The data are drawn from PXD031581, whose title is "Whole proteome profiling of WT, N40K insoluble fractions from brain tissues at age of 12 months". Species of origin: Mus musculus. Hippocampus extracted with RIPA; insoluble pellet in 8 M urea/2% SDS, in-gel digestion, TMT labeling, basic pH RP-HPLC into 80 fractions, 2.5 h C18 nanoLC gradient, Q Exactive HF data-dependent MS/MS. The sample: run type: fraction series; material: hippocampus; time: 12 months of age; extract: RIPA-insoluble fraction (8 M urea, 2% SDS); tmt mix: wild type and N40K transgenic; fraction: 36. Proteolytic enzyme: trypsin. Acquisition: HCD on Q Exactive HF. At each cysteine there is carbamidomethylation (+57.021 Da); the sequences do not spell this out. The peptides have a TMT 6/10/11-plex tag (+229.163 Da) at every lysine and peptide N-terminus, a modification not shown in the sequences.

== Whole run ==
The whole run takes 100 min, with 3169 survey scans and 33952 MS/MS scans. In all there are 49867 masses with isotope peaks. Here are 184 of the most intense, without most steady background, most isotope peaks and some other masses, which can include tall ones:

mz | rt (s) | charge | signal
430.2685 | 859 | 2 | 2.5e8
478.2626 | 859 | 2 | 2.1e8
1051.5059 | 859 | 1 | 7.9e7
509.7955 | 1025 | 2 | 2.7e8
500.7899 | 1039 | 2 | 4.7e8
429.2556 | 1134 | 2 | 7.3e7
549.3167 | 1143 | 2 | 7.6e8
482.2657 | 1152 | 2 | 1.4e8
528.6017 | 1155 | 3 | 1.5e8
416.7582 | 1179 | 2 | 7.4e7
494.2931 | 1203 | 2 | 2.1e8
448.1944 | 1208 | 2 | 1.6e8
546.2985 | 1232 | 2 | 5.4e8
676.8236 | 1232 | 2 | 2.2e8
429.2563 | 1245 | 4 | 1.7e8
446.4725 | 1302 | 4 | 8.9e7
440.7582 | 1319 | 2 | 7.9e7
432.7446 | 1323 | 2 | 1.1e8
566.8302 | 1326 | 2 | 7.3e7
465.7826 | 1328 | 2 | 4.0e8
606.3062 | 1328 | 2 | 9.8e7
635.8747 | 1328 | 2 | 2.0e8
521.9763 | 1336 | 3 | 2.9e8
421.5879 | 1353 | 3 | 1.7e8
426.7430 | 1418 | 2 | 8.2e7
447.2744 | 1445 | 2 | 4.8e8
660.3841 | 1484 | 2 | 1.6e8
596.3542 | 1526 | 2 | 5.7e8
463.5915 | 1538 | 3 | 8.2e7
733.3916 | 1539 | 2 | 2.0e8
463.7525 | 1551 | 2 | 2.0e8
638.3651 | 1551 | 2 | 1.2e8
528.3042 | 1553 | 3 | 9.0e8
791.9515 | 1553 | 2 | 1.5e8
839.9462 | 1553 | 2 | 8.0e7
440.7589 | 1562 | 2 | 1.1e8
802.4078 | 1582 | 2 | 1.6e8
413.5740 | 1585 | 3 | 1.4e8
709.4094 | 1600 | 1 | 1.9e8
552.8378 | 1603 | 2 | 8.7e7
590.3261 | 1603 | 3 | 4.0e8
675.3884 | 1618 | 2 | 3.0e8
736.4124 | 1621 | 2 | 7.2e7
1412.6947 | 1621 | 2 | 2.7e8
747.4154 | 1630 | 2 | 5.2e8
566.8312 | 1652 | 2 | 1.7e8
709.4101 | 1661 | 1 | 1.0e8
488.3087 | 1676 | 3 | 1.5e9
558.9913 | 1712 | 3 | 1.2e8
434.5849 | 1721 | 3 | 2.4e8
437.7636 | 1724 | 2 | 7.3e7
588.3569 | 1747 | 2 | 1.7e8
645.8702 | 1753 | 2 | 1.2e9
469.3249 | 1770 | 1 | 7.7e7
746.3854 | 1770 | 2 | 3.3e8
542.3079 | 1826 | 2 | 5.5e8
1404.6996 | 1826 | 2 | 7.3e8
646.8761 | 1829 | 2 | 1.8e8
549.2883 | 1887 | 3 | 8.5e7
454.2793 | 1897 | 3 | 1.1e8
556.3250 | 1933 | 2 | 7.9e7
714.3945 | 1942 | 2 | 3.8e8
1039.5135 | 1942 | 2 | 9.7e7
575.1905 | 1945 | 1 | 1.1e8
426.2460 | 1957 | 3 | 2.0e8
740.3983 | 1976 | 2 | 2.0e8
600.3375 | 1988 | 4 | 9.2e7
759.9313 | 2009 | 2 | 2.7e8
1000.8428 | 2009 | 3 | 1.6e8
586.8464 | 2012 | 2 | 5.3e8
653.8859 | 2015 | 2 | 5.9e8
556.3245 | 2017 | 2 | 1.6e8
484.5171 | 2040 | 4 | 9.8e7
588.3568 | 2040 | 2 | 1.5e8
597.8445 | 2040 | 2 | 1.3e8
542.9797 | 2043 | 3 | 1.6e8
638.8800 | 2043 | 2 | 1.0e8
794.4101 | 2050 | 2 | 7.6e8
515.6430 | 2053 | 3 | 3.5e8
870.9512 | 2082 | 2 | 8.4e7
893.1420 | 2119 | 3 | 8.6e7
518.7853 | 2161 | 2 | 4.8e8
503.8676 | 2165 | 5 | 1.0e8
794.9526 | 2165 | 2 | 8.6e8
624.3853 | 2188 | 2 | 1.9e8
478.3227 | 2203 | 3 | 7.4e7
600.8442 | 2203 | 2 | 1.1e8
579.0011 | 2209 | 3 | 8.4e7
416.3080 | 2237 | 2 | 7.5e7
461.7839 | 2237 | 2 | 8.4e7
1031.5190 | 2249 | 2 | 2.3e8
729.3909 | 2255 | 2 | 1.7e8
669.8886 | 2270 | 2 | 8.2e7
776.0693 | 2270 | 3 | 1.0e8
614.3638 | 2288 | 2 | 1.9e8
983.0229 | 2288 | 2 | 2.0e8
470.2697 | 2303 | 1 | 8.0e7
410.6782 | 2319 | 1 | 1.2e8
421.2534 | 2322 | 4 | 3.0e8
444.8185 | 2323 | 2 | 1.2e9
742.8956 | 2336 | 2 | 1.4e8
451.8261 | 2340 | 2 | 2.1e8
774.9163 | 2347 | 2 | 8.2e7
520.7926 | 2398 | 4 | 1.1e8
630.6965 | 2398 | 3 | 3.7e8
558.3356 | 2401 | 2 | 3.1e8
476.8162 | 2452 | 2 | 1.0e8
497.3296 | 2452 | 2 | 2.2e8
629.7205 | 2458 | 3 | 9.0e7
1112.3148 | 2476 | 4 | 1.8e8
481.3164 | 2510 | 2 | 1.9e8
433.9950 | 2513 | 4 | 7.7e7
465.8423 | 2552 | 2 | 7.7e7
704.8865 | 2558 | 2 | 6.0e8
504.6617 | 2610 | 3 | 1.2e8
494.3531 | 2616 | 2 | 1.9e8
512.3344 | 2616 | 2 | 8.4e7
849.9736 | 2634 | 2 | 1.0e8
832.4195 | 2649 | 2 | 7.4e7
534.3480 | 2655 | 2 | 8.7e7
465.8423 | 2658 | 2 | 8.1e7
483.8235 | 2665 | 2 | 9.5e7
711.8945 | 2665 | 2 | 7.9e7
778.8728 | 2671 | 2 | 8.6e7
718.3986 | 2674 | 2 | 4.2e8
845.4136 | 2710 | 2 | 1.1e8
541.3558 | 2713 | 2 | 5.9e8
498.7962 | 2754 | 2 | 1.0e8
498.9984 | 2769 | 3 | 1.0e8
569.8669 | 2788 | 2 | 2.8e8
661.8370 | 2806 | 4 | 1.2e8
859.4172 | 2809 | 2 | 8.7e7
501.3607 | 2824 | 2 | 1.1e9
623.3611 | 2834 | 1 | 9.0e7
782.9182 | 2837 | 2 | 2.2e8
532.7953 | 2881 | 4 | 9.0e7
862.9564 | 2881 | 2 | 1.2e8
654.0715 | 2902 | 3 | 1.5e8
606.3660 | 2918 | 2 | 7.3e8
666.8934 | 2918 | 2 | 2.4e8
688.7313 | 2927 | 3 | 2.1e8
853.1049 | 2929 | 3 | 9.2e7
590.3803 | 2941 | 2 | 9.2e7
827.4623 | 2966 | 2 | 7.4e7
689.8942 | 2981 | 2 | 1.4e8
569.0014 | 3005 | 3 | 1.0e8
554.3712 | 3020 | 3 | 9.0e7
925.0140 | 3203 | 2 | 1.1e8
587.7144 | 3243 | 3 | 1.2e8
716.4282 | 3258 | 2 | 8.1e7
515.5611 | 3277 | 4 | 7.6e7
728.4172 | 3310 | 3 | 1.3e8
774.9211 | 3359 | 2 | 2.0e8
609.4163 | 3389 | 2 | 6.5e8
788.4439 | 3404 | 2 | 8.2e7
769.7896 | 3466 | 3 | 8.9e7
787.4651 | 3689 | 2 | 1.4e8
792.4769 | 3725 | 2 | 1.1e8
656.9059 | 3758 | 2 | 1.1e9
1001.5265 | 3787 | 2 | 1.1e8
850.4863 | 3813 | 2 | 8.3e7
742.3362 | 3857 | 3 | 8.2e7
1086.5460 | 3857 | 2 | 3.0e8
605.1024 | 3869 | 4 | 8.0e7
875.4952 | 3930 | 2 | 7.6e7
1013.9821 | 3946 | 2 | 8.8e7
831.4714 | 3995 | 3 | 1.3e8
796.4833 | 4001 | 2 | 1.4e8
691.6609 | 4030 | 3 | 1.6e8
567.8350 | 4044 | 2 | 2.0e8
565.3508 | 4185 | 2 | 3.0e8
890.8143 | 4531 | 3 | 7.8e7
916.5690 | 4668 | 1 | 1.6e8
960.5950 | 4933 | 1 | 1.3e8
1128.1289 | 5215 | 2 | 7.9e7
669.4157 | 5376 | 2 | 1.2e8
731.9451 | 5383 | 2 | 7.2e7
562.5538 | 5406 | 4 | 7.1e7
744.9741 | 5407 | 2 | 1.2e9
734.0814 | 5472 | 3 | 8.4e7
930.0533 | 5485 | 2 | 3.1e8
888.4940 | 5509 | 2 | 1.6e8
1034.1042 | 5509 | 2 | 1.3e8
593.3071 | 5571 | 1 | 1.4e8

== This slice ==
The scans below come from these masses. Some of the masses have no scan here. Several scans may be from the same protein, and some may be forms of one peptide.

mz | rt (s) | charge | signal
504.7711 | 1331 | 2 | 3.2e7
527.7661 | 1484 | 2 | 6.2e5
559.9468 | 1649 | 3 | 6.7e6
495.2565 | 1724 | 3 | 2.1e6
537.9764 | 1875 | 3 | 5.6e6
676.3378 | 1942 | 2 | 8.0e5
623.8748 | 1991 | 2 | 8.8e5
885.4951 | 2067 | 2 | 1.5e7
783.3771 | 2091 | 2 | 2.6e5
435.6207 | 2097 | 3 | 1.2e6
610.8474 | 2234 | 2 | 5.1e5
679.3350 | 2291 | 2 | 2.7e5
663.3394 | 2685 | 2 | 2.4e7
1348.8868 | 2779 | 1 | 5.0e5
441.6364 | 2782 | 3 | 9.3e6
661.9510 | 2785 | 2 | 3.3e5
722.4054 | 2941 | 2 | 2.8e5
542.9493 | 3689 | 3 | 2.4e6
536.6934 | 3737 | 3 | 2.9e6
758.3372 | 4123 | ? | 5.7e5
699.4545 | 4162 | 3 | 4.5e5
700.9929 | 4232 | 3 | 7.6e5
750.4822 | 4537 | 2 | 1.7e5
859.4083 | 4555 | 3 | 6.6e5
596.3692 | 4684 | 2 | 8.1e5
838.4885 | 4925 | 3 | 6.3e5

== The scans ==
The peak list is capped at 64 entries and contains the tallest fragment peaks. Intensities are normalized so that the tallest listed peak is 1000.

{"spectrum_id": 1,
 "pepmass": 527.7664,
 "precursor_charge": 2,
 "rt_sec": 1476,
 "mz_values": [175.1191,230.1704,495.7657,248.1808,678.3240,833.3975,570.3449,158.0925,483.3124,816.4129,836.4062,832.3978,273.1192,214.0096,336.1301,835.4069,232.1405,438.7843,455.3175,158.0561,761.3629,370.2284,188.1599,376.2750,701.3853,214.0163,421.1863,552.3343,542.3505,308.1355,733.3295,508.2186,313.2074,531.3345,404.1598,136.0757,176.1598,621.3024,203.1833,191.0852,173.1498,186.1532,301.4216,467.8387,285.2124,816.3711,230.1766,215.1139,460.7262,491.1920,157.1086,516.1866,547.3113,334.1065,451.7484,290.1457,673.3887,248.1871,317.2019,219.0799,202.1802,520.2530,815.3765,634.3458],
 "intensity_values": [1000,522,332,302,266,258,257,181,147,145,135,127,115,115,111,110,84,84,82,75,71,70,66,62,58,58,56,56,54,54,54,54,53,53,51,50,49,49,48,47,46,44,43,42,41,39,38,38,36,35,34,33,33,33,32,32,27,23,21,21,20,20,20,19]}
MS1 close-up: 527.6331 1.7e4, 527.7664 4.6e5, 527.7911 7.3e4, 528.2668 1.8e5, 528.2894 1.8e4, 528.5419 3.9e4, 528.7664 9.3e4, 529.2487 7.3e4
Annotated peaks: y1 = 175.12 | tag ion = 230.17 | prec-CH4SO^2 = 495.77 | y6 = 678.32 | b4-CH4SO = 570.34 | y1-NH3 = 158.09 | b3-CH4SO = 483.31 | b6-CH4SO = 816.41 | y2-NH3 = 273.12 | b2-CH4SO = 370.23 | b5-CH4SO = 701.39 | y3 = 421.19 | y4 = 508.22 | y3-NH3 = 404.16 | y5 = 621.30 | y4-NH3 = 491.19 | y1-H2O = 157.11 | b3 = 547.31 | internal SMD = 334.11 | y2 = 290.15 | b4 = 634.35
Peptide matches:
* M(+15.99)GLSMDR, very strong
Source protein: Heterogeneous nuclear ribonucleoprotein M (Hnrnpm, Q9D0E1) (or a close relative)

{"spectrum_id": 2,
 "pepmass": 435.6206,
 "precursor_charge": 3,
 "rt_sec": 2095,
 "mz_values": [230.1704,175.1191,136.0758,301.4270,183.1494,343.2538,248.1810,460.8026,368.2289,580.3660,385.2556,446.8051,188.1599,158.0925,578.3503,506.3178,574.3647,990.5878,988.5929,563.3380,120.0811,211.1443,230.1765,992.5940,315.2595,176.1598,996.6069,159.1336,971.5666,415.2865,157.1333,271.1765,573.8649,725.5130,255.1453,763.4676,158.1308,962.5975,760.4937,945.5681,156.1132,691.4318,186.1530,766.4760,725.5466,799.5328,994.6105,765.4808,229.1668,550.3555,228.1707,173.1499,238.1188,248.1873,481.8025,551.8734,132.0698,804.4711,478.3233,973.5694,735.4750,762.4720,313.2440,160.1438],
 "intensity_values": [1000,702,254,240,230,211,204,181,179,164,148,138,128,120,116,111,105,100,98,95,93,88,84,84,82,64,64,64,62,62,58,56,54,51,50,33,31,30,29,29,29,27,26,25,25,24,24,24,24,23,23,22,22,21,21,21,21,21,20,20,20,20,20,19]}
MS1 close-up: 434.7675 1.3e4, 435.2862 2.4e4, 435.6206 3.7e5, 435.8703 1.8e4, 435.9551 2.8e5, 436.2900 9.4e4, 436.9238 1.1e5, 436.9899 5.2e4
Annotated peaks: tag ion = 230.17 | y1 = 175.12 | Y immonium = 136.08 | b1 = 343.25 | b4^2 = 460.80 | y3-NH3 = 368.23 | y3 = 385.26 | y1-NH3 = 158.09 | internal YGK = 578.35 | b2 = 506.32 | b3 = 563.34 | a1 = 315.26 | y2-NH3 = 271.18 | y6 = 962.60 | y6-NH3 = 945.57 | y5 = 799.53 | y6^2 = 481.80 | a2 = 478.32
Peptide matches:
* LYGKPIR, very strong
Source protein: Splicing factor 3B subunit 4 (Sf3b4, Q8QZY9)

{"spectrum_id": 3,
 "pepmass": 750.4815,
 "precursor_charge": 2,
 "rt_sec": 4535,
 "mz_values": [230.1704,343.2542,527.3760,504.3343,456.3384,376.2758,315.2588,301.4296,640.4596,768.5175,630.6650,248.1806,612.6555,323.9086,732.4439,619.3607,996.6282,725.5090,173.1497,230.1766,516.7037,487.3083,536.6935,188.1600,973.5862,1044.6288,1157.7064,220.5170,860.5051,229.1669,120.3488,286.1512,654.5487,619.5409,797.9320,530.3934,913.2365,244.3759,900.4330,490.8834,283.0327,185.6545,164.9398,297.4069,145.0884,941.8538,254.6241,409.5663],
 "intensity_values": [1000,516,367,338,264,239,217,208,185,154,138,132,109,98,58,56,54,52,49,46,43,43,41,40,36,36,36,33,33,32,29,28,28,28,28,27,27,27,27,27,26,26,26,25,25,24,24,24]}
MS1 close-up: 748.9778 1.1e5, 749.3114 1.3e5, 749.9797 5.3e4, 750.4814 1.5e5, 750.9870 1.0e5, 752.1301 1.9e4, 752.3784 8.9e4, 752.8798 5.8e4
Annotated peaks: tag ion = 230.17 | b1 = 343.25 | b3 = 527.38 | y2 = 504.33 | b2 = 456.34 | y1 = 376.28 | a1 = 315.26 | b4 = 640.46 | b5 = 768.52 | y4 = 732.44 | y3 = 619.36 | b7 = 996.63 | y2-NH3 = 487.31 | y6 = 973.59 | y7 = 1044.63 | y8 = 1157.71 | y5 = 860.51
Peptide matches:
* LLALQLDQK, very strong
Source protein: Retinol dehydrogenase 5 (Rdh5, O55240)

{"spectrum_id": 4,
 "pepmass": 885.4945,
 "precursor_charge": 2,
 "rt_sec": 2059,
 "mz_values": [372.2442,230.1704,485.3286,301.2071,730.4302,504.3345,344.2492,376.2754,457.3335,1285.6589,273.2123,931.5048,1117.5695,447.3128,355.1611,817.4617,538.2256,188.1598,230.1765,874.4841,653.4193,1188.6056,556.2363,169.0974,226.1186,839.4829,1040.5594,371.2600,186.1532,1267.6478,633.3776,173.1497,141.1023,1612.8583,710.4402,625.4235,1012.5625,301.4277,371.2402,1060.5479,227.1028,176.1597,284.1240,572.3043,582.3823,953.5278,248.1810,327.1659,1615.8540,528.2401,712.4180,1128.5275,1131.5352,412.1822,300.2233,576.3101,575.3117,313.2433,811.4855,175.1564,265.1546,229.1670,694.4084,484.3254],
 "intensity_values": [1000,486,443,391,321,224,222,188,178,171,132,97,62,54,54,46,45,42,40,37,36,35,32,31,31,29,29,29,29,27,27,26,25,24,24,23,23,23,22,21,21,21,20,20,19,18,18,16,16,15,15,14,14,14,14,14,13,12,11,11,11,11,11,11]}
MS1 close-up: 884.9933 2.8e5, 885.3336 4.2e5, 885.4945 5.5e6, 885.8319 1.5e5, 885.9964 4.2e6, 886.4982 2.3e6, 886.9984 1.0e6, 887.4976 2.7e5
Annotated peaks: b2 = 372.24 | tag ion = 230.17 | b3 = 485.33 | b1 = 301.21 | y5 = 730.43 | y3 = 504.33 | a2 = 344.25 | y1 = 376.28 | a3 = 457.33 | y12 = 1285.66 | a1 = 273.21 | y8 = 931.50 | y10 = 1117.57 | y2 = 447.31 | internal PAGE = 355.16 | y6 = 817.46 | y7 = 874.48 | b5 = 653.42 | y11 = 1188.61 | internal PA = 169.10 | internal PAG = 226.12 | b7 = 839.48 | b10 = 1040.56 | y12-H2O = 1267.65 | y4 = 633.38 | internal PA-CO = 141.10 | b6 = 710.44 | a5 = 625.42 | a10 = 1012.56 | y9 = 1060.55 | internal PE = 227.10 | internal PEG = 284.12 | b4 = 582.38 | b9 = 953.53 | y5-H2O = 712.42 | internal PAGEG = 412.18 | a7 = 811.49
Peptide matches:
* AALPAGEGGSPEGAK, very strong
Source protein: Amphiphysin (Amph, Q7TQF7)

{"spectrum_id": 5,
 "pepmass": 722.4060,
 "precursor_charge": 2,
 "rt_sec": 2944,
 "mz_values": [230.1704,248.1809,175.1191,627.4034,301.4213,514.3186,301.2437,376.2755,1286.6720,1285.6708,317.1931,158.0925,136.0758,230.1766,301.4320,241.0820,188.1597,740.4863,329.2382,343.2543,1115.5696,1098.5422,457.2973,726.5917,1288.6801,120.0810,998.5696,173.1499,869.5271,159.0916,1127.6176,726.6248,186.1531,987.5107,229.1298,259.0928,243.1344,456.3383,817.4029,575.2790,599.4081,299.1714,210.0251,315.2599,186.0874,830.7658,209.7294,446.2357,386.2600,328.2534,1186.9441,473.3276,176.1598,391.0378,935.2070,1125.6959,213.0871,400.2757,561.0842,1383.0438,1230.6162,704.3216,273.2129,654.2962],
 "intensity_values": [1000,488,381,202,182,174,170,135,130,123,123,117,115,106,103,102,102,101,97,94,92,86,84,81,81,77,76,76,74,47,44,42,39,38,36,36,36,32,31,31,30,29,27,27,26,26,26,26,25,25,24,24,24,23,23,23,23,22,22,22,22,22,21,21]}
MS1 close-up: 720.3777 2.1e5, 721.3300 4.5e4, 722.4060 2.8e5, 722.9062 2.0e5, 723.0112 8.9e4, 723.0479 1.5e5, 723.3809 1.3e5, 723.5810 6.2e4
Annotated peaks: tag ion = 230.17 | y1 = 175.12 | b4 = 627.40 | b3 = 514.32 | a1 = 301.24 | y3 = 317.19 | y1-NH3 = 158.09 | b5 = 740.49 | b1 = 329.24 | y10 = 1115.57 | y10-NH3 = 1098.54 | b2 = 457.30 | b7 = 998.57 | b6 = 869.53 | b8 = 1127.62 | y9 = 987.51 | y2-NH3 = 229.13 | y7 = 817.40 | y5 = 575.28 | a4 = 599.41 | internal QGL = 299.17 | y4 = 446.24 | y6 = 704.32
Peptide matches:
* VQGLLEEEAAR, very strong
Source protein: Sterile alpha motif domain-containing protein 1 (Samd1, D3YXK1)

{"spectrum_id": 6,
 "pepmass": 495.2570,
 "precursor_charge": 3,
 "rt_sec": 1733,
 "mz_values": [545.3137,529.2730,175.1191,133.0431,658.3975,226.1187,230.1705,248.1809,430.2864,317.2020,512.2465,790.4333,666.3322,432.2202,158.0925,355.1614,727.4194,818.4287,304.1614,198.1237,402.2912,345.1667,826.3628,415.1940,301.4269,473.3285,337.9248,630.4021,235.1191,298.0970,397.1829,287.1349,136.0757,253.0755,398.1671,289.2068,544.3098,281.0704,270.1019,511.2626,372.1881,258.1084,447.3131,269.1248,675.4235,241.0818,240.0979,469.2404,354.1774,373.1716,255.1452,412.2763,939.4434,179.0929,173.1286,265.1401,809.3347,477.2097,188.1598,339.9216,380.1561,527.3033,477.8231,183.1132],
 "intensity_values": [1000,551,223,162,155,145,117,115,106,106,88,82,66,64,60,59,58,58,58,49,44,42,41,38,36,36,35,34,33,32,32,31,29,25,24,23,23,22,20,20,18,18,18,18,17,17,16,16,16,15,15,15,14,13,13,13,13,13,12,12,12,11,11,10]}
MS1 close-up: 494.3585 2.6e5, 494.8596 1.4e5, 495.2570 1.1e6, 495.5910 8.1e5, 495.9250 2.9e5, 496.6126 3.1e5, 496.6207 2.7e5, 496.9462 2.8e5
Annotated peaks: b3 = 545.31 | y4 = 529.27 | y1 = 175.12 | C(cam) immonium = 133.04 | b4 = 658.40 | internal PQ = 226.12 | tag ion = 230.17 | b2 = 430.29 | b1 = 317.20 | y4-NH3 = 512.25 | a5 = 790.43 | y5 = 666.33 | y3 = 432.22 | y1-NH3 = 158.09 | internal PQE = 355.16 | b5 = 818.43 | y2 = 304.16 | internal PQ-CO = 198.12 | a2 = 402.29 | y6 = 826.36 | y3-NH3 = 415.19 | a4 = 630.40 | internal HP = 235.12 | internal CH = 298.10 | y2-NH3 = 287.13 | a1 = 289.21 | internal CH-CO = 270.10 | y4-H2O = 511.26 | internal QE = 258.11 | internal QE-H2O = 240.10 | b6-H2O^2 = 469.24 | b2-H2O = 412.28 | y7 = 939.44 | y4^2 = 265.14 | y6-NH3 = 809.33 | b3-H2O = 527.30
Peptide matches:
* SLDICHPQER, very strong
Source protein: Acyl-coenzyme A thioesterase 9, mitochondrial (Acot9, Q9R0X4) (or a close relative)

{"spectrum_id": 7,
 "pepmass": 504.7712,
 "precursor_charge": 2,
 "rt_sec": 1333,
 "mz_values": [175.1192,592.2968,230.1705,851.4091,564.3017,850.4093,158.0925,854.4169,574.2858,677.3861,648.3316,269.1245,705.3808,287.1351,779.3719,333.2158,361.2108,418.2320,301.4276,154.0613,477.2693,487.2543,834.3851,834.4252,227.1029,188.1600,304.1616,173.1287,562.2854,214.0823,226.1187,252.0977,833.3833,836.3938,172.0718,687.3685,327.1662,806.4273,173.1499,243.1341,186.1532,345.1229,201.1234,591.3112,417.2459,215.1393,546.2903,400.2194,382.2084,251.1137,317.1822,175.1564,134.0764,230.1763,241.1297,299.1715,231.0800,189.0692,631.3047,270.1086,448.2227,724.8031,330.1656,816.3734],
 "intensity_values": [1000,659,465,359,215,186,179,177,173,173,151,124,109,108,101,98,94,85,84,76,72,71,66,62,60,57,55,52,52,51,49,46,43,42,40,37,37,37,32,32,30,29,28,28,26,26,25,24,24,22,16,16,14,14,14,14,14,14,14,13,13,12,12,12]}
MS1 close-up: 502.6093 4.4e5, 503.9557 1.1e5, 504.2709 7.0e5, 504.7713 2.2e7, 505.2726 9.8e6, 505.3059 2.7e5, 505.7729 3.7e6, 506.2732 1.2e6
Annotated peaks: y1 = 175.12 | b4 = 592.30 | tag ion = 230.17 | a4 = 564.30 | y1-NH3 = 158.09 | b4-H2O = 574.29 | a5 = 677.39 | y6 = 648.33 | b5 = 705.38 | y2-NH3 = 287.14 | a1 = 333.22 | b1 = 361.21 | b2 = 418.23 | a3 = 477.27 | b3-H2O = 487.25 | b6 = 834.43 | y2 = 304.16 | internal SI-CO = 173.13 | b5-H2O = 687.37 | a6 = 806.43 | internal IE = 243.13 | internal SI = 201.12 | y5 = 591.31 | y3 = 417.25 | internal IE-CO = 215.14 | b2-H2O = 400.22 | y6-NH3 = 631.30 | internal SIE = 330.17
Peptide matches:
* MGSSIER, strong
* MGSSLER, very weak
Source protein: Heterogeneous nuclear ribonucleoprotein M (Hnrnpm, Q9D0E1)

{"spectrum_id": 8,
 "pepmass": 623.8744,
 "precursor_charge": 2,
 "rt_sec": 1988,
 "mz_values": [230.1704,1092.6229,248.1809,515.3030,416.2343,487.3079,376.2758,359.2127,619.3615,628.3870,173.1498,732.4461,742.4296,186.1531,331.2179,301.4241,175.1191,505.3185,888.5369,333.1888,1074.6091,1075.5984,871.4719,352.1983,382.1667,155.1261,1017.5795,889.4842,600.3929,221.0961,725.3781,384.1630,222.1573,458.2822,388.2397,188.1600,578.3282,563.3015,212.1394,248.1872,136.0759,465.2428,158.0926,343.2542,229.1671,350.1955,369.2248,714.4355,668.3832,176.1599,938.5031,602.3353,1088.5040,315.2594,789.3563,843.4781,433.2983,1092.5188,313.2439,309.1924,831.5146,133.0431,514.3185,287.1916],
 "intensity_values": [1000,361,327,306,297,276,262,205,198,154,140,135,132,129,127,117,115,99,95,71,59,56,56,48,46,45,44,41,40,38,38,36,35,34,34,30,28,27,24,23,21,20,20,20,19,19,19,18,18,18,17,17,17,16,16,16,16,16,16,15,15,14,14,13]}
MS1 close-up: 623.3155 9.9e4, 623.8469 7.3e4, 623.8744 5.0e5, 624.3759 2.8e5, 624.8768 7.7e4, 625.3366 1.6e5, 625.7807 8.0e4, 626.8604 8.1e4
Annotated peaks: tag ion = 230.17 | b3 = 515.30 | b2 = 416.23 | a3 = 487.31 | y1 = 376.28 | b1 = 359.21 | y3 = 619.36 | b4 = 628.39 | y4 = 732.45 | b5 = 742.43 | a1 = 331.22 | y2 = 505.32 | y6 = 888.54 | b6 = 871.47 | a4 = 600.39 | a2 = 388.24 | y4-H2O = 714.44 | y3-NH3 = 602.34 | a6 = 843.48 | y5 = 831.51
Peptide matches:
* EGVLNEK, very strong
Source protein: Ferroxidase HEPHL1 (Hephl1, Q3V1H3)

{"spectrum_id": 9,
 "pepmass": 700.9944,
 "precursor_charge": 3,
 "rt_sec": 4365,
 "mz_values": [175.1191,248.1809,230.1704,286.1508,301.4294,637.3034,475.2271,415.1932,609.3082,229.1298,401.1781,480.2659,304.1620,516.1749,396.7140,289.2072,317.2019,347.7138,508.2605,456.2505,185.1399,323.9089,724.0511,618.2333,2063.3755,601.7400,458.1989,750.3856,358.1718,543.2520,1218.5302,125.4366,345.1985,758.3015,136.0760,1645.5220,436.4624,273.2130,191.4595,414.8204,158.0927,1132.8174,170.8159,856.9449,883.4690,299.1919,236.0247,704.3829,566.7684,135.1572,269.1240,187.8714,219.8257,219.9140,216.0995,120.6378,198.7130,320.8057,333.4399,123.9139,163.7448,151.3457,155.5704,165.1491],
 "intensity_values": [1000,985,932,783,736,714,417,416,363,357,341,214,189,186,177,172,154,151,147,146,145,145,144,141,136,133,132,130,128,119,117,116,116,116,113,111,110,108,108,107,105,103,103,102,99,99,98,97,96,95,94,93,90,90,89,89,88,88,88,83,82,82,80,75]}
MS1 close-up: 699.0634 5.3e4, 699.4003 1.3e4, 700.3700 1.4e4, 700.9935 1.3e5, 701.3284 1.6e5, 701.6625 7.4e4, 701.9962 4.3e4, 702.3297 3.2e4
Annotated peaks: nothing assigned
Peptide matches: unidentified

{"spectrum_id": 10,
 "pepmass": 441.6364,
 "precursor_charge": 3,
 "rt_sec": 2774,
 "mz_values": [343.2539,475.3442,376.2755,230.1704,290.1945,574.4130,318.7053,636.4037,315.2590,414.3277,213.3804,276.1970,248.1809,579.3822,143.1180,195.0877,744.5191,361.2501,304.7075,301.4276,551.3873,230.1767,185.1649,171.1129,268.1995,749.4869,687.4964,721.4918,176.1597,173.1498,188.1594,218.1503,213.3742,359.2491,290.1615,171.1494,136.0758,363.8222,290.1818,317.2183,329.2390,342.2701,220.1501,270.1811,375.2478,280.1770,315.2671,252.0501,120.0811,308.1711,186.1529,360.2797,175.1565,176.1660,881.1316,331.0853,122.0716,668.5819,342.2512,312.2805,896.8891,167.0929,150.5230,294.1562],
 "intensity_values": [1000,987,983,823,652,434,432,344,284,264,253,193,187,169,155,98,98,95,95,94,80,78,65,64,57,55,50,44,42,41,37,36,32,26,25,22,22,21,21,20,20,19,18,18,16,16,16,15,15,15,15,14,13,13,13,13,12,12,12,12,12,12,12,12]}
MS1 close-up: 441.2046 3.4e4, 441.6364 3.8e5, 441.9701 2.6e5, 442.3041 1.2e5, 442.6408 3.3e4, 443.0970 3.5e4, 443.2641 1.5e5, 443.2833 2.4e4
Annotated peaks: b1 = 343.25 | y2 = 475.34 | y1 = 376.28 | tag ion = 230.17 | b3^2 = 290.19 | y3 = 574.41 | b4^2 = 318.71 | b4 = 636.40 | a1 = 315.26 | a2 = 414.33 | b3 = 579.38 | internal GL-CO = 143.12 | internal HG = 195.09 | y5 = 744.52 | a3 = 551.39 | internal GL = 171.11 | b5 = 749.49 | y4 = 687.50 | a5 = 721.49 | y1-NH3 = 359.25 | internal GLV = 270.18 | b5^2 = 375.25 | internal HGL = 308.17 | internal HG-CO = 167.09 | internal VHG = 294.16
Peptide matches:
* LVHGLVVK, very strong
Source protein: General receptor for phosphoinositides 1-associated scaffold protein (Tamalin, Q9JJA9)

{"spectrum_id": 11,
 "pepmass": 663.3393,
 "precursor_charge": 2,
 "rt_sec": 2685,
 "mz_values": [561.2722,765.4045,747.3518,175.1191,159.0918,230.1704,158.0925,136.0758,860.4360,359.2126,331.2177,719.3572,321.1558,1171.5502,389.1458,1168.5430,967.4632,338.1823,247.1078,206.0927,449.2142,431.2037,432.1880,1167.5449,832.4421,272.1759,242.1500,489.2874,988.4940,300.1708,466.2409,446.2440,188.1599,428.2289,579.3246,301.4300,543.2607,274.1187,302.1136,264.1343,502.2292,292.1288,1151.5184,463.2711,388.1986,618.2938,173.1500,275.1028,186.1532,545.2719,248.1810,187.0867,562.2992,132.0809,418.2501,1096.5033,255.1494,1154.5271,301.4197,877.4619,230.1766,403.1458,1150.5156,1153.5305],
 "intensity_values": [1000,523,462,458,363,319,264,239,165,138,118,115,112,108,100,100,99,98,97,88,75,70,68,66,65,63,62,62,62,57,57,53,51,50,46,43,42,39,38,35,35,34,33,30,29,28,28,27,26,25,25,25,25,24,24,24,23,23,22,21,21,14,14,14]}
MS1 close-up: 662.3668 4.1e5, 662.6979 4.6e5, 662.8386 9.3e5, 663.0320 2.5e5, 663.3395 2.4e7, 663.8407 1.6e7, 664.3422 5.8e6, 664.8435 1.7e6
Annotated peaks: b3 = 561.27 | y5 = 765.40 | b4 = 747.35 | y1 = 175.12 | W immonium = 159.09 | tag ion = 230.17 | y1-NH3 = 158.09 | Y immonium = 136.08 | b5 = 860.44 | b1 = 359.21 | a1 = 331.22 | a4 = 719.36 | y2-NH3 = 321.16 | internal SDW = 389.15 | y7 = 967.46 | y2 = 338.18 | y3-NH3 = 449.21 | a5 = 832.44 | internal WL-CO = 272.18 | internal LQ = 242.15 | b6 = 988.49 | internal WL = 300.17 | y3 = 466.24 | b2 = 446.24 | internal WLQ = 428.23 | y4 = 579.32 | b3-H2O = 543.26 | internal DW-CO = 274.12 | internal DW = 302.11 | internal QY-CO = 264.13 | internal SDWL = 502.23 | internal QY = 292.13 | y4-NH3 = 562.30 | a2 = 418.25
Peptide matches:
* ESDWLQYR, very strong
Source protein: Amphiphysin (Amph, Q7TQF7)

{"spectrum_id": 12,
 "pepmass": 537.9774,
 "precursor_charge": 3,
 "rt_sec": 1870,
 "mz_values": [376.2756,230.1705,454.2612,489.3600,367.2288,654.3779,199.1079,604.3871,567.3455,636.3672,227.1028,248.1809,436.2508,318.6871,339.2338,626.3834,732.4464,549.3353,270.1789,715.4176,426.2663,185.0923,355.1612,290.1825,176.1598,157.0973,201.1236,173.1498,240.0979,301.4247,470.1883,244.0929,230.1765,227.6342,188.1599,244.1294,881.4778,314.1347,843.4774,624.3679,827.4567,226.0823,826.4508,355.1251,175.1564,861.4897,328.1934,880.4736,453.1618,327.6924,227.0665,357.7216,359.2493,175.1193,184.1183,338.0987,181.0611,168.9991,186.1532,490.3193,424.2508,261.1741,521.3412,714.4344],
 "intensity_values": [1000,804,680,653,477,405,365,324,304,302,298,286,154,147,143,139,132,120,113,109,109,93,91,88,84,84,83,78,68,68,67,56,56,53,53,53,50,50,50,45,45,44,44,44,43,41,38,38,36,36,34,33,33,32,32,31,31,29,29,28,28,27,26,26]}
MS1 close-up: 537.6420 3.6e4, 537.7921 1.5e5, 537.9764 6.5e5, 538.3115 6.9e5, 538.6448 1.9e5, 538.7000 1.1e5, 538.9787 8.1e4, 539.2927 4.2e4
Annotated peaks: y1 = 376.28 | tag ion = 230.17 | b2 = 454.26 | y2 = 489.36 | b1 = 367.23 | b4 = 654.38 | internal PE-CO = 199.11 | y3 = 604.39 | b3 = 567.35 | b4-H2O = 636.37 | internal PE = 227.10 | b2-H2O = 436.25 | b4-H2O^2 = 318.69 | a1 = 339.23 | a4 = 626.38 | y4 = 732.45 | b3-H2O = 549.34 | y4-NH3 = 715.42 | a2 = 426.27 | internal SP = 185.09 | internal PEQ = 355.16 | internal SP-CO = 157.10 | internal SL = 201.12 | internal PEQD = 470.19 | internal QD = 244.09 | b2^2 = 227.63 | internal SPE = 314.13 | y5-H2O = 843.48 | y5 = 861.49 | b6 = 880.47 | b4^2 = 327.69 | y4-H2O^2 = 357.72 | y1-NH3 = 359.25 | b1^2 = 184.12 | y4-H2O = 714.43
Peptide matches:
* HSLSPEQDIK, very strong
Source protein: Acyl-coenzyme A thioesterase 9, mitochondrial (Acot9, Q9R0X4) (or a close relative)

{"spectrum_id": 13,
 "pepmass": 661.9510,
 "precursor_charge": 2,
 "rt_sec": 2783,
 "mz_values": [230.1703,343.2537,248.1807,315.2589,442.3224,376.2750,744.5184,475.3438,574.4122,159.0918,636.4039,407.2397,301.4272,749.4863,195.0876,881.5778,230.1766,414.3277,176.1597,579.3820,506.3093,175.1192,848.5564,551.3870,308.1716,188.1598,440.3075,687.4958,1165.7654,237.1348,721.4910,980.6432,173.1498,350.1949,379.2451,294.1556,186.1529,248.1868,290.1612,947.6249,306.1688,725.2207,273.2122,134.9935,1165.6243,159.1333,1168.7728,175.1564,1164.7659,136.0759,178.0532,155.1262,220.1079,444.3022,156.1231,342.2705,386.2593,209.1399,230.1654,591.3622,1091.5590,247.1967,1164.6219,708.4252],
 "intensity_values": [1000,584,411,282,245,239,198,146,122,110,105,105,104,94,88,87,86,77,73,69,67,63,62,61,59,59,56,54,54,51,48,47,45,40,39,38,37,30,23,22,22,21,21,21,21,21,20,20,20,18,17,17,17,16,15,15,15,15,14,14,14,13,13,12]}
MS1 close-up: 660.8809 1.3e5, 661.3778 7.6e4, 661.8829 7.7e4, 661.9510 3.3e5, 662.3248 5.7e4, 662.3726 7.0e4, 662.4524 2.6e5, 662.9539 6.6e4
Same neutral mass as scan 10, at another charge and at about the same time. The peaks in common include that scan's b3, b4, b5, y1, y2, y3, y4 and y5.
Annotated peaks: tag ion = 230.17 | b1 = 343.25 | a1 = 315.26 | b2 = 442.32 | y1 = 376.28 | y5 = 744.52 | y2 = 475.34 | y3 = 574.41 | b4 = 636.40 | internal VHGL = 407.24 | b5 = 749.49 | internal HG = 195.09 | y6 = 881.58 | a2 = 414.33 | b3 = 579.38 | b6 = 848.56 | a3 = 551.39 | internal HGL = 308.17 | y4 = 687.50 | internal VH = 237.13 | a5 = 721.49 | y7 = 980.64 | internal VHG = 294.16 | b7 = 947.62 | internal VH-CO = 209.14
Peptide matches:
* LVHGLVVK, very strong
Source protein: General receptor for phosphoinositides 1-associated scaffold protein (Tamalin, Q9JJA9)

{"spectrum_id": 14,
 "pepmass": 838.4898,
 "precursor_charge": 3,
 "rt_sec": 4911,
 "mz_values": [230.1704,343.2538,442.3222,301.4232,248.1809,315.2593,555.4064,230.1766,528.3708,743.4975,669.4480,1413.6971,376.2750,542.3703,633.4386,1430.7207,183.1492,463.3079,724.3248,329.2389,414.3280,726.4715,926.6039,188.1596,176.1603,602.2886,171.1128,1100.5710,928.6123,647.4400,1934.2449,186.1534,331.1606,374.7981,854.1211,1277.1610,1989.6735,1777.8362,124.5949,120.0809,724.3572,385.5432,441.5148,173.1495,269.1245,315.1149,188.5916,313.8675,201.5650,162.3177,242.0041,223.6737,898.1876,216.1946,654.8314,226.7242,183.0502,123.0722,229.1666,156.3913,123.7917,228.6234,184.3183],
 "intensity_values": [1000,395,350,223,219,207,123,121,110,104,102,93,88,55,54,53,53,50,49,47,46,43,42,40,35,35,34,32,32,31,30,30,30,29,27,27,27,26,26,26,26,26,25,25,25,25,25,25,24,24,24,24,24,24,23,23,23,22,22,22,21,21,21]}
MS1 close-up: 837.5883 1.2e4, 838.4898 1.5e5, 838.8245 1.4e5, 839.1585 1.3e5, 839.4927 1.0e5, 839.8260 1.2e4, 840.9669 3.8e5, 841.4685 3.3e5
Annotated peaks: tag ion = 230.17 | b1 = 343.25 | b2 = 442.32 | a1 = 315.26 | b3 = 555.41 | b4 = 669.45 | y12-NH3 = 1413.70 | b6^2 = 542.37 | y12 = 1430.72 | a2 = 414.33 | b5 = 726.47 | y5 = 602.29 | b8^2 = 647.44 | y3 = 331.16 | F immonium = 120.08
Peptide matches:
* LVINGKPITIFQERDPTN, very strong
Source protein: Glyceraldehyde-3-phosphate dehydrogenase (Gapdh, P16858)

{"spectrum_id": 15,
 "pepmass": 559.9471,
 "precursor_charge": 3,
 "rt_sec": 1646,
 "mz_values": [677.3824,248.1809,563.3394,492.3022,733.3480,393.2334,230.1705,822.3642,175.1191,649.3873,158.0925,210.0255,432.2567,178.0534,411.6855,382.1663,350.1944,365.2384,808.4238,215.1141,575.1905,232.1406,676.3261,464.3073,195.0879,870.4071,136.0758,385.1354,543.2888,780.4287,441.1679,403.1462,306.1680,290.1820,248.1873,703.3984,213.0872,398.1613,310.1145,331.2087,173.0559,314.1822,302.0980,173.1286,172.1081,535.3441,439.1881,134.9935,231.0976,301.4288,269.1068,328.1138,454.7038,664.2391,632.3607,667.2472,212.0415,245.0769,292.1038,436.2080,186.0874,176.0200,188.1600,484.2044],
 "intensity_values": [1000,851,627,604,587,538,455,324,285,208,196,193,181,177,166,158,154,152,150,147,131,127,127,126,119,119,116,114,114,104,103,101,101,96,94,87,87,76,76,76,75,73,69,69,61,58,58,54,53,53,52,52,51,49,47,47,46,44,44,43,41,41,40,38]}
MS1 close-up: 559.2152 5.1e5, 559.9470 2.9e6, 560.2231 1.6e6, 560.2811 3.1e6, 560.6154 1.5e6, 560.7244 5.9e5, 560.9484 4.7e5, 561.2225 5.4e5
Annotated peaks: b4 = 677.38 | b3 = 563.34 | b2 = 492.30 | y7 = 733.35 | b1 = 393.23 | tag ion = 230.17 | y1 = 175.12 | a4 = 649.39 | y1-NH3 = 158.09 | y4 = 432.26 | a1 = 365.24 | b5 = 808.42 | y2-NH3 = 215.11 | y2 = 232.14 | y6 = 676.33 | a2 = 464.31 | internal HG = 195.09 | y8 = 870.41 | Y immonium = 136.08 | y5-H2O = 543.29 | a5 = 780.43 | internal GDET = 403.15 | internal ET-H2O = 213.09 | internal HGD = 310.11 | y3 = 331.21 | internal GD = 173.06 | y3-NH3 = 314.18 | internal GDE = 302.10 | a3 = 535.34 | internal ET = 231.10 | internal MH = 269.11 | internal DE = 245.08 | internal AN = 186.09
Peptide matches:
* YVANMHGDETVGR, very strong
Source protein: Carboxypeptidase M (Cpm, Q80V42)

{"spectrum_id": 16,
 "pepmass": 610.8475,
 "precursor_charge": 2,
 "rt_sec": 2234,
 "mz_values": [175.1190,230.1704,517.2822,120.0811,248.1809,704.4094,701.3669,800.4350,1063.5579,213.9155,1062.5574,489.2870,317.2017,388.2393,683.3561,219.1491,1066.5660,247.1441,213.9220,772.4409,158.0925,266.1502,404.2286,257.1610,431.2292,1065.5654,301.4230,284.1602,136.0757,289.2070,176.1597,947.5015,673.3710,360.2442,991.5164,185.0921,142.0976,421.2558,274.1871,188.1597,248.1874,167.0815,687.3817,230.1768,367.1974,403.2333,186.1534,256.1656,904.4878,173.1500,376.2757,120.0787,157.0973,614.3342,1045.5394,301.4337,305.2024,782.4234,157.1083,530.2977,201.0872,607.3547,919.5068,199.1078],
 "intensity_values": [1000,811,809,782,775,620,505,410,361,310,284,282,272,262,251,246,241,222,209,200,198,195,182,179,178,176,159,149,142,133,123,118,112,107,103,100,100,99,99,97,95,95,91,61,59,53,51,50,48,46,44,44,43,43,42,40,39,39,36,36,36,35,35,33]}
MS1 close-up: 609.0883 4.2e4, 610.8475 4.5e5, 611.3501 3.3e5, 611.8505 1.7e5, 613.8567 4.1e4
Annotated peaks: y1 = 175.12 | tag ion = 230.17 | b3 = 517.28 | F immonium = 120.08 | y6 = 704.41 | b5 = 701.37 | b6 = 800.44 | a3 = 489.29 | b1 = 317.20 | b2 = 388.24 | b5-H2O = 683.36 | internal VF-CO = 219.15 | internal VF = 247.14 | a6 = 772.44 | y1-NH3 = 158.09 | internal PSV-H2O = 266.15 | y3-NH3 = 404.23 | y2-NH3 = 257.16 | internal PSVF = 431.23 | internal PSV = 284.16 | a1 = 289.21 | b7 = 947.50 | a5 = 673.37 | a2 = 360.24 | internal PS = 185.09 | y3 = 421.26 | y2 = 274.19 | internal PS-H2O = 167.08 | y6-NH3 = 687.38 | y8 = 904.49 | internal PS-CO = 157.10 | b4 = 614.33 | b6-H2O = 782.42 | y1-H2O = 157.11 | internal PSVFV = 530.30 | internal AE = 201.09 | y5 = 607.35 | a7 = 919.51
Peptide matches:
* SAEPSVFVR, very strong
Source protein: Glutamate receptor 2 (Gria2, P23819) (or a close relative)

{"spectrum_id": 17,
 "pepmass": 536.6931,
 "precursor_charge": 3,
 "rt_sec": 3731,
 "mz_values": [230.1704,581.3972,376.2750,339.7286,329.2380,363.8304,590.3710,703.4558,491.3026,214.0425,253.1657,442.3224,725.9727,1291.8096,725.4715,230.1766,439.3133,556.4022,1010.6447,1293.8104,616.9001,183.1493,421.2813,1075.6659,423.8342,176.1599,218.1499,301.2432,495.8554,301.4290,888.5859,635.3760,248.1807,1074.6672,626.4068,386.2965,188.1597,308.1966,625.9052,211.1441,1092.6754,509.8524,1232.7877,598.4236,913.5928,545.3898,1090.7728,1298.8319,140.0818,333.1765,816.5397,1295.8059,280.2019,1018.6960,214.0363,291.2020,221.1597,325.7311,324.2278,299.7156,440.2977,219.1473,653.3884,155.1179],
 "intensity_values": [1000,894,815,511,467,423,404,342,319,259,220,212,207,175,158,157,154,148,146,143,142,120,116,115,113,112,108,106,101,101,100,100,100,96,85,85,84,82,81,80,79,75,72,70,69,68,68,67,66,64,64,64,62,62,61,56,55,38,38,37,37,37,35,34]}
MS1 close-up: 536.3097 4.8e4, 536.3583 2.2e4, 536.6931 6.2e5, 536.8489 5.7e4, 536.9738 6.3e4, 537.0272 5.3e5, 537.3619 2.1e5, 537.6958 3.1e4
Annotated peaks: tag ion = 230.17 | b3-NH3 = 581.40 | y1 = 376.28 | b4-NH3^2 = 339.73 | b1 = 329.24 | y3 = 590.37 | y4 = 703.46 | y2 = 491.30 | b2 = 442.32 | y7 = 1010.64 | b9^2 = 616.90 | internal PL-CO = 183.15 | internal PPLL = 421.28 | a1 = 301.24 | b6-NH3 = 888.59 | internal PPLLVD = 635.38 | internal PPL = 308.20 | internal PL = 211.14 | b7^2 = 509.85 | b9 = 1232.79 | b3 = 598.42 | y6 = 913.59 | y5 = 816.54 | b7 = 1018.70 | b3-NH3^2 = 291.20 | internal PLL = 324.23 | b3^2 = 299.72
Peptide matches:
* VIRPPLLVDK, very strong
Source protein: Pleckstrin homology domain-containing family G member 5 (Plekhg5, Q66T02)

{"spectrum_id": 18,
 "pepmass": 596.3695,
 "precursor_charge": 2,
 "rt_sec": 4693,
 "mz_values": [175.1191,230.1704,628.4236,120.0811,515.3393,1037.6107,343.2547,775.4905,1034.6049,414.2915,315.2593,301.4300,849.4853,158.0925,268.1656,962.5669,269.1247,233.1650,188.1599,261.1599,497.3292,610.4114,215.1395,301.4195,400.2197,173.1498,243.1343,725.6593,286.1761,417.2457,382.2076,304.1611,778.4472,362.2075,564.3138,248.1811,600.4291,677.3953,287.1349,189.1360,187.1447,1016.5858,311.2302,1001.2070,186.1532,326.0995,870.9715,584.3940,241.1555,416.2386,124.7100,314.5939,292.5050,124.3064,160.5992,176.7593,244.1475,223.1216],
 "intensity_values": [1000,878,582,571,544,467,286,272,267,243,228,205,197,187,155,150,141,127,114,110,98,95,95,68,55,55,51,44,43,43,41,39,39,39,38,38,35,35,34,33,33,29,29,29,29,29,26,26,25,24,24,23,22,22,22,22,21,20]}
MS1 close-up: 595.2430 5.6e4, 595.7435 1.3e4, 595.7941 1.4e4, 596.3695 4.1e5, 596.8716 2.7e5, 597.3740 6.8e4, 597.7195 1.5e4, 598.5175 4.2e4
Annotated peaks: y1 = 175.12 | tag ion = 230.17 | b4 = 628.42 | F immonium = 120.08 | b3 = 515.34 | b1 = 343.25 | b5 = 775.49 | b2 = 414.29 | a1 = 315.26 | y7 = 849.49 | y1-NH3 = 158.09 | internal ATL-H2O = 268.17 | internal LF-CO = 233.17 | internal LF = 261.16 | b3-H2O = 497.33 | b4-H2O = 610.41 | internal TL = 215.14 | y3-NH3 = 400.22 | internal LE = 243.13 | internal ATL = 286.18 | y3 = 417.25 | y2 = 304.16 | y6 = 778.45 | internal TLF = 362.21 | y4 = 564.31 | a4 = 600.43 | y5 = 677.40 | y2-NH3 = 287.13 | internal TL-CO = 187.14 | y7-H2O^2 = 416.24
Peptide matches:
* LATLFLER, very strong
Source protein: Ferroxidase HEPHL1 (Hephl1, Q3V1H3)

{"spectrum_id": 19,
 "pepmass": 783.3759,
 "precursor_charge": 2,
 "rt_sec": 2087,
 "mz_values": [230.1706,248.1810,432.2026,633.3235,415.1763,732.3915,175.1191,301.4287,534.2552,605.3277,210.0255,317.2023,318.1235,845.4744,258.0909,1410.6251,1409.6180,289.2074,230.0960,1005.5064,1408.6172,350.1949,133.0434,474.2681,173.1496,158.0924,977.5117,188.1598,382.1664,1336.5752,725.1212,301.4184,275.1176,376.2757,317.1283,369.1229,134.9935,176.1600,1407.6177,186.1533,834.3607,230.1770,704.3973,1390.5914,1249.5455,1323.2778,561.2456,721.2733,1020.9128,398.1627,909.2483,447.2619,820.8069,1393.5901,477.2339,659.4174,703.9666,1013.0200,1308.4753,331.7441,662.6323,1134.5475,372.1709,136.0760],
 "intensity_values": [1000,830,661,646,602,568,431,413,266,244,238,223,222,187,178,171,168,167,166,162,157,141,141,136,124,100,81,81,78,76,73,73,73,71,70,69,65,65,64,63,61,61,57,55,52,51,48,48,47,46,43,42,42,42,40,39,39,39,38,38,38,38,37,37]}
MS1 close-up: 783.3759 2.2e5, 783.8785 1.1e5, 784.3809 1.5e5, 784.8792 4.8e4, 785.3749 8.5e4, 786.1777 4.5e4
Annotated peaks: tag ion = 230.17 | y3 = 432.20 | b4 = 633.32 | y3-NH3 = 415.18 | b5 = 732.39 | y1 = 175.12 | b3 = 534.26 | a4 = 605.33 | b1 = 317.20 | y2-NH3 = 318.12 | b6 = 845.47 | internal PC = 258.09 | a1 = 289.21 | internal PC-CO = 230.10 | b7 = 1005.51 | C(cam) immonium = 133.04 | y1-NH3 = 158.09 | a7 = 977.51 | internal CGV = 317.13 | y6 = 834.36 | a5 = 704.40 | y10 = 1249.55 | y4 = 561.25 | y5 = 721.27 | b2 = 477.23 | b8 = 1134.55
Peptide matches:
* SCGVVLCEPCR, very strong
Source protein: E3 ubiquitin-protein ligase TRIM32 (Trim32, Q8CH72)

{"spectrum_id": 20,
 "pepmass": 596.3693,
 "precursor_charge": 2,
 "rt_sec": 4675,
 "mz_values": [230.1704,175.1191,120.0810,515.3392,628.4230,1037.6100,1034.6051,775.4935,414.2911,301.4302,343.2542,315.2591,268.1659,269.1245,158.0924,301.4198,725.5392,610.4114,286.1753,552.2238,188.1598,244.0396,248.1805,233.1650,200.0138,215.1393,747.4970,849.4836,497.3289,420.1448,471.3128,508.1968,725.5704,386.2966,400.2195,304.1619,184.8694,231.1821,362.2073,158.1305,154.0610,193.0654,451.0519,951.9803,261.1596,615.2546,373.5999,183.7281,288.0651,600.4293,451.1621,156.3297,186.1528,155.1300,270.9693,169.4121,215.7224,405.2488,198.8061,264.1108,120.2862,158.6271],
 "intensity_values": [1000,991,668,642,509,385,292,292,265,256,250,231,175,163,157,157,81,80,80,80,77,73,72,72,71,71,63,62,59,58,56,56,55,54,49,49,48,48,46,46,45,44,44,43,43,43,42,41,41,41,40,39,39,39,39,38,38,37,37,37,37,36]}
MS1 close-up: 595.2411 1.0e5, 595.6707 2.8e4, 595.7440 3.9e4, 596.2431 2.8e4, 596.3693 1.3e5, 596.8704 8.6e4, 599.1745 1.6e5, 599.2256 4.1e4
The same precursor as scan 18 and at about the same time. The peaks in common include that scan's b1, b2, b3, b4, b5, y1, y2 and y7.
Annotated peaks: tag ion = 230.17 | y1 = 175.12 | F immonium = 120.08 | b3 = 515.34 | b4 = 628.42 | b5 = 775.49 | b2 = 414.29 | b1 = 343.25 | a1 = 315.26 | internal ATL-H2O = 268.17 | y1-NH3 = 158.09 | b4-H2O = 610.41 | internal ATL = 286.18 | internal LF-CO = 233.17 | internal TL = 215.14 | a5 = 747.50 | y7 = 849.48 | b3-H2O = 497.33 | a2 = 386.30 | y3-NH3 = 400.22 | y2 = 304.16 | internal TLF = 362.21 | internal LF = 261.16 | a4 = 600.43
Peptide matches:
* LATLFLER, very strong
Source protein: Ferroxidase HEPHL1 (Hephl1, Q3V1H3)

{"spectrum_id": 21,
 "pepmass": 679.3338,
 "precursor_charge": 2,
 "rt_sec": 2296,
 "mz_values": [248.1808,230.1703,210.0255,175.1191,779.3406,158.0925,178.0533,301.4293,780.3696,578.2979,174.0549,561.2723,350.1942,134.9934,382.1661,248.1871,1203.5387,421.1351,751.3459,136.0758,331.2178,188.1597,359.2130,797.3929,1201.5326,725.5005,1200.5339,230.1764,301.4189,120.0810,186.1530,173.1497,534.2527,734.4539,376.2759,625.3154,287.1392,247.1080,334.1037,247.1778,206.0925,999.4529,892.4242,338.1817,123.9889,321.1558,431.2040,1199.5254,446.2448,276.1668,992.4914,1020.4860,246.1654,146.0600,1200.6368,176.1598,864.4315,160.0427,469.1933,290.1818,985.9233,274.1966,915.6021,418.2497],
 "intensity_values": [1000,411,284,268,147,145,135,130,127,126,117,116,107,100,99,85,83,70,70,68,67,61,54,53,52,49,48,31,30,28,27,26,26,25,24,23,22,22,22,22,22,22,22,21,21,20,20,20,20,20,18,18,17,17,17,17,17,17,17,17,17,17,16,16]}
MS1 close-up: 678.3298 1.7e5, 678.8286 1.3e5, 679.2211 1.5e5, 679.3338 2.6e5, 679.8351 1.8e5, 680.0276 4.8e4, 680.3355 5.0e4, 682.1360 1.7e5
Compared with scan 11, the neutral mass is about 31.99 Da heavier. Recurring here: scan 11's b1, b2, b3, y1 and y2. Moved by the same mass: that scan's b4 to 779.34, b5 to 892.42, b6 to 1020.49, y5 to 797.39, y7 to 999.45.
Annotated peaks: tag ion = 230.17 | y1 = 175.12 | b4 = 779.34 | y1-NH3 = 158.09 | y5-NH3 = 780.37 | b3 = 561.27 | internal SDW(+31.99) = 421.14 | a4 = 751.35 | Y immonium = 136.08 | a1 = 331.22 | b1 = 359.21 | y5 = 797.39 | y7 = 999.45 | b5 = 892.42 | y2 = 338.18 | y2-NH3 = 321.16 | b2 = 446.24 | a6 = 992.49 | b6 = 1020.49 | a5 = 864.43 | a2 = 418.25
Peptide matches:
* ESDW(+31.99)LQYR, strong
Source protein: Amphiphysin (Amph, Q7TQF7)

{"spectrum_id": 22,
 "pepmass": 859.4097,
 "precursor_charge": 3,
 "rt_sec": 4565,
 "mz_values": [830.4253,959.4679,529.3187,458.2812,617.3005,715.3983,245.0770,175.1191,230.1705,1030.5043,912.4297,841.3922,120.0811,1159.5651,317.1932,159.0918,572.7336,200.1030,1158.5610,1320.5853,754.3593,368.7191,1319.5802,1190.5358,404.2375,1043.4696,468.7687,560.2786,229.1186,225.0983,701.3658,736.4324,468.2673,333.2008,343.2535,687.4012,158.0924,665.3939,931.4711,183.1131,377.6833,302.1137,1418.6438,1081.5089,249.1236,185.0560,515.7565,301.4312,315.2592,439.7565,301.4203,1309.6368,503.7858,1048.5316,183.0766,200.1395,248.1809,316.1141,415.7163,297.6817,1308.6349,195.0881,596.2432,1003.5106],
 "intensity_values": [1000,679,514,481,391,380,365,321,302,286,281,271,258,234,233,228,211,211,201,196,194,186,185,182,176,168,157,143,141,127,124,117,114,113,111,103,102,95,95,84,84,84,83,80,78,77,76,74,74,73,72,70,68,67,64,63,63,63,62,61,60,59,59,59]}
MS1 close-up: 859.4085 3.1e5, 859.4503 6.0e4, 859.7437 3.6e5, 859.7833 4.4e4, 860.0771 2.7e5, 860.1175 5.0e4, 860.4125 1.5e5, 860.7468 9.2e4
Annotated peaks: b5 = 830.43 | b6 = 959.47 | b3 = 529.32 | b2 = 458.28 | y6 = 617.30 | b4 = 715.40 | internal DE = 245.08 | y1 = 175.12 | tag ion = 230.17 | b7 = 1030.50 | y9 = 912.43 | y8 = 841.39 | F immonium = 120.08 | b8+i = 1159.57 | y3 = 317.19 | W immonium = 159.09 | internal AQ = 200.10 | b8 = 1158.56 | y12+i = 1320.59 | y7 = 754.36 | y12 = 1319.58 | y11 = 1190.54 | y10 = 1043.47 | y5 = 560.28 | internal VE = 229.12 | internal SH = 225.10 | b1 = 343.25 | a4 = 687.40 | y1-NH3 = 158.09 | a6 = 931.47 | y7^2 = 377.68 | internal WD = 302.11 | y13 = 1418.64 | a1 = 315.26 | internal DEA = 316.11 | internal HG = 195.09
Peptide matches:
* LDAWDEAQVEFMASHGNEAAR, very strong
Source protein: ArfGAP with dual PH domains 1 (Adap1, E9PY16)

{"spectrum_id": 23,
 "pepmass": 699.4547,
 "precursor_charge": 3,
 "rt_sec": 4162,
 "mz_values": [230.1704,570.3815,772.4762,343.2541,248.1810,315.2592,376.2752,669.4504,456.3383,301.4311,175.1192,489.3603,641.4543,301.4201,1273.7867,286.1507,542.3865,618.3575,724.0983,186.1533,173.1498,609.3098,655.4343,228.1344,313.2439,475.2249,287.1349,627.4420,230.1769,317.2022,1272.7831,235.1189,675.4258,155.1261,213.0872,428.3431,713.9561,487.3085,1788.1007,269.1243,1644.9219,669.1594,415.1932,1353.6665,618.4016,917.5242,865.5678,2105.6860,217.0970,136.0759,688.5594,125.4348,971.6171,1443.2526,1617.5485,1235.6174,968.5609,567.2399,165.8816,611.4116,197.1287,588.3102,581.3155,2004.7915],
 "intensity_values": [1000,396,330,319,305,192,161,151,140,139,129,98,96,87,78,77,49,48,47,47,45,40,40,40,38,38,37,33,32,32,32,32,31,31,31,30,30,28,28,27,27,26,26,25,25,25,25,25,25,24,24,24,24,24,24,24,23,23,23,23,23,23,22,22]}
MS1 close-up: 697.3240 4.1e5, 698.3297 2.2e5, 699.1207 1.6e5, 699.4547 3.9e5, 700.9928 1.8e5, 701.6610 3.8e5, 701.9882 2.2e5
Annotated peaks: tag ion = 230.17 | b3 = 570.38 | y5 = 772.48 | b1 = 343.25 | a1 = 315.26 | y1 = 376.28 | b4 = 669.45 | b2 = 456.34 | y2 = 489.36 | a4 = 641.45 | a3 = 542.39 | internal PVTK = 655.43 | y4 = 675.43 | a2 = 428.34 | y9^2 = 713.96 | y3 = 618.40 | b6 = 865.57
Peptide matches:
* LLNVPVTKPGEIK via the M+1 peak, very strong
Source protein: Ferroxidase HEPHL1 (Hephl1, Q3V1H3)

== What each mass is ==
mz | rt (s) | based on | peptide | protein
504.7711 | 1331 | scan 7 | MGSSIER | Hnrnpm
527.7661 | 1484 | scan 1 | M(+15.99)GLSMDR | Hnrnpm (or a close relative)
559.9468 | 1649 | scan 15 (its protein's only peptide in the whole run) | YVANMHGDETVGR | Cpm (rests on one peptide)
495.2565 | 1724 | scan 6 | SLDICHPQER | Acot9 (or a close relative)
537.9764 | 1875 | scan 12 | HSLSPEQDIK | Acot9 (or a close relative)
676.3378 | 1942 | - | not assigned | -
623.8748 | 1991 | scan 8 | EGVLNEK | Hephl1
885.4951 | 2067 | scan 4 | AALPAGEGGSPEGAK | Amph
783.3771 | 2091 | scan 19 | SCGVVLCEPCR | Trim32
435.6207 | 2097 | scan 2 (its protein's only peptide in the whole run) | LYGKPIR | Sf3b4 (rests on one peptide)
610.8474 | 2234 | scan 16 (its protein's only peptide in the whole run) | SAEPSVFVR | Gria2 (or a close relative) (rests on one peptide)
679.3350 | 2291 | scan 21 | ESDW(+31.99)LQYR | Amph
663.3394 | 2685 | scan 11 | ESDWLQYR | Amph
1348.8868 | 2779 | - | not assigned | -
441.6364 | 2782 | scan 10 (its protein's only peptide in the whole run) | LVHGLVVK | Tamalin (rests on one peptide)
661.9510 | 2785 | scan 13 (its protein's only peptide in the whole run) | LVHGLVVK | Tamalin (rests on one peptide)
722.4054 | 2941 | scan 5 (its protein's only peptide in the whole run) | VQGLLEEEAAR | Samd1 (rests on one peptide)
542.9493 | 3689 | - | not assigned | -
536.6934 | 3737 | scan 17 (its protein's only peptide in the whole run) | VIRPPLLVDK | Plekhg5 (rests on one peptide)
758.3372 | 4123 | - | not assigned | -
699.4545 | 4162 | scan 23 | LLNVPVTKPGEIK via the M+1 peak | Hephl1
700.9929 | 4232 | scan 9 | not assigned | -
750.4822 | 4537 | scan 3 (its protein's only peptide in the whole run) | LLALQLDQK | Rdh5 (rests on one peptide)
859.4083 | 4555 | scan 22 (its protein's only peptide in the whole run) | LDAWDEAQVEFMASHGNEAAR | Adap1 (rests on one peptide)
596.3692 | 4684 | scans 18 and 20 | LATLFLER | Hephl1
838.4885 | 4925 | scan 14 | LVINGKPITIFQERDPTN | Gapdh

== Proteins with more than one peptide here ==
- Scans 1 and 7: 2 peptides of Heterogeneous nuclear ribonucleoprotein M (Hnrnpm, Q9D0E1). These scans cover residues 449-455 and 524-530 of its 729 residues. 1 of the peptides could also come from a close relative.
- Scans 4, 11 and 21: 2 peptides of Amphiphysin (Amph, Q7TQF7). These scans cover residues 491-505 and 661-668 of its 686 residues.
- Scans 6 and 12: 2 peptides of Acyl-coenzyme A thioesterase 9, mitochondrial (Acot9, Q9R0X4). These scans cover residues 156-165 and 295-304 of its 439 residues. Each could also come from a close relative.
- Scans 8, 18, 20 and 23: 3 peptides of Ferroxidase HEPHL1 (Hephl1, Q3V1H3). These scans cover residues 57-64, 849-861 and 908-914 of its 1159 residues.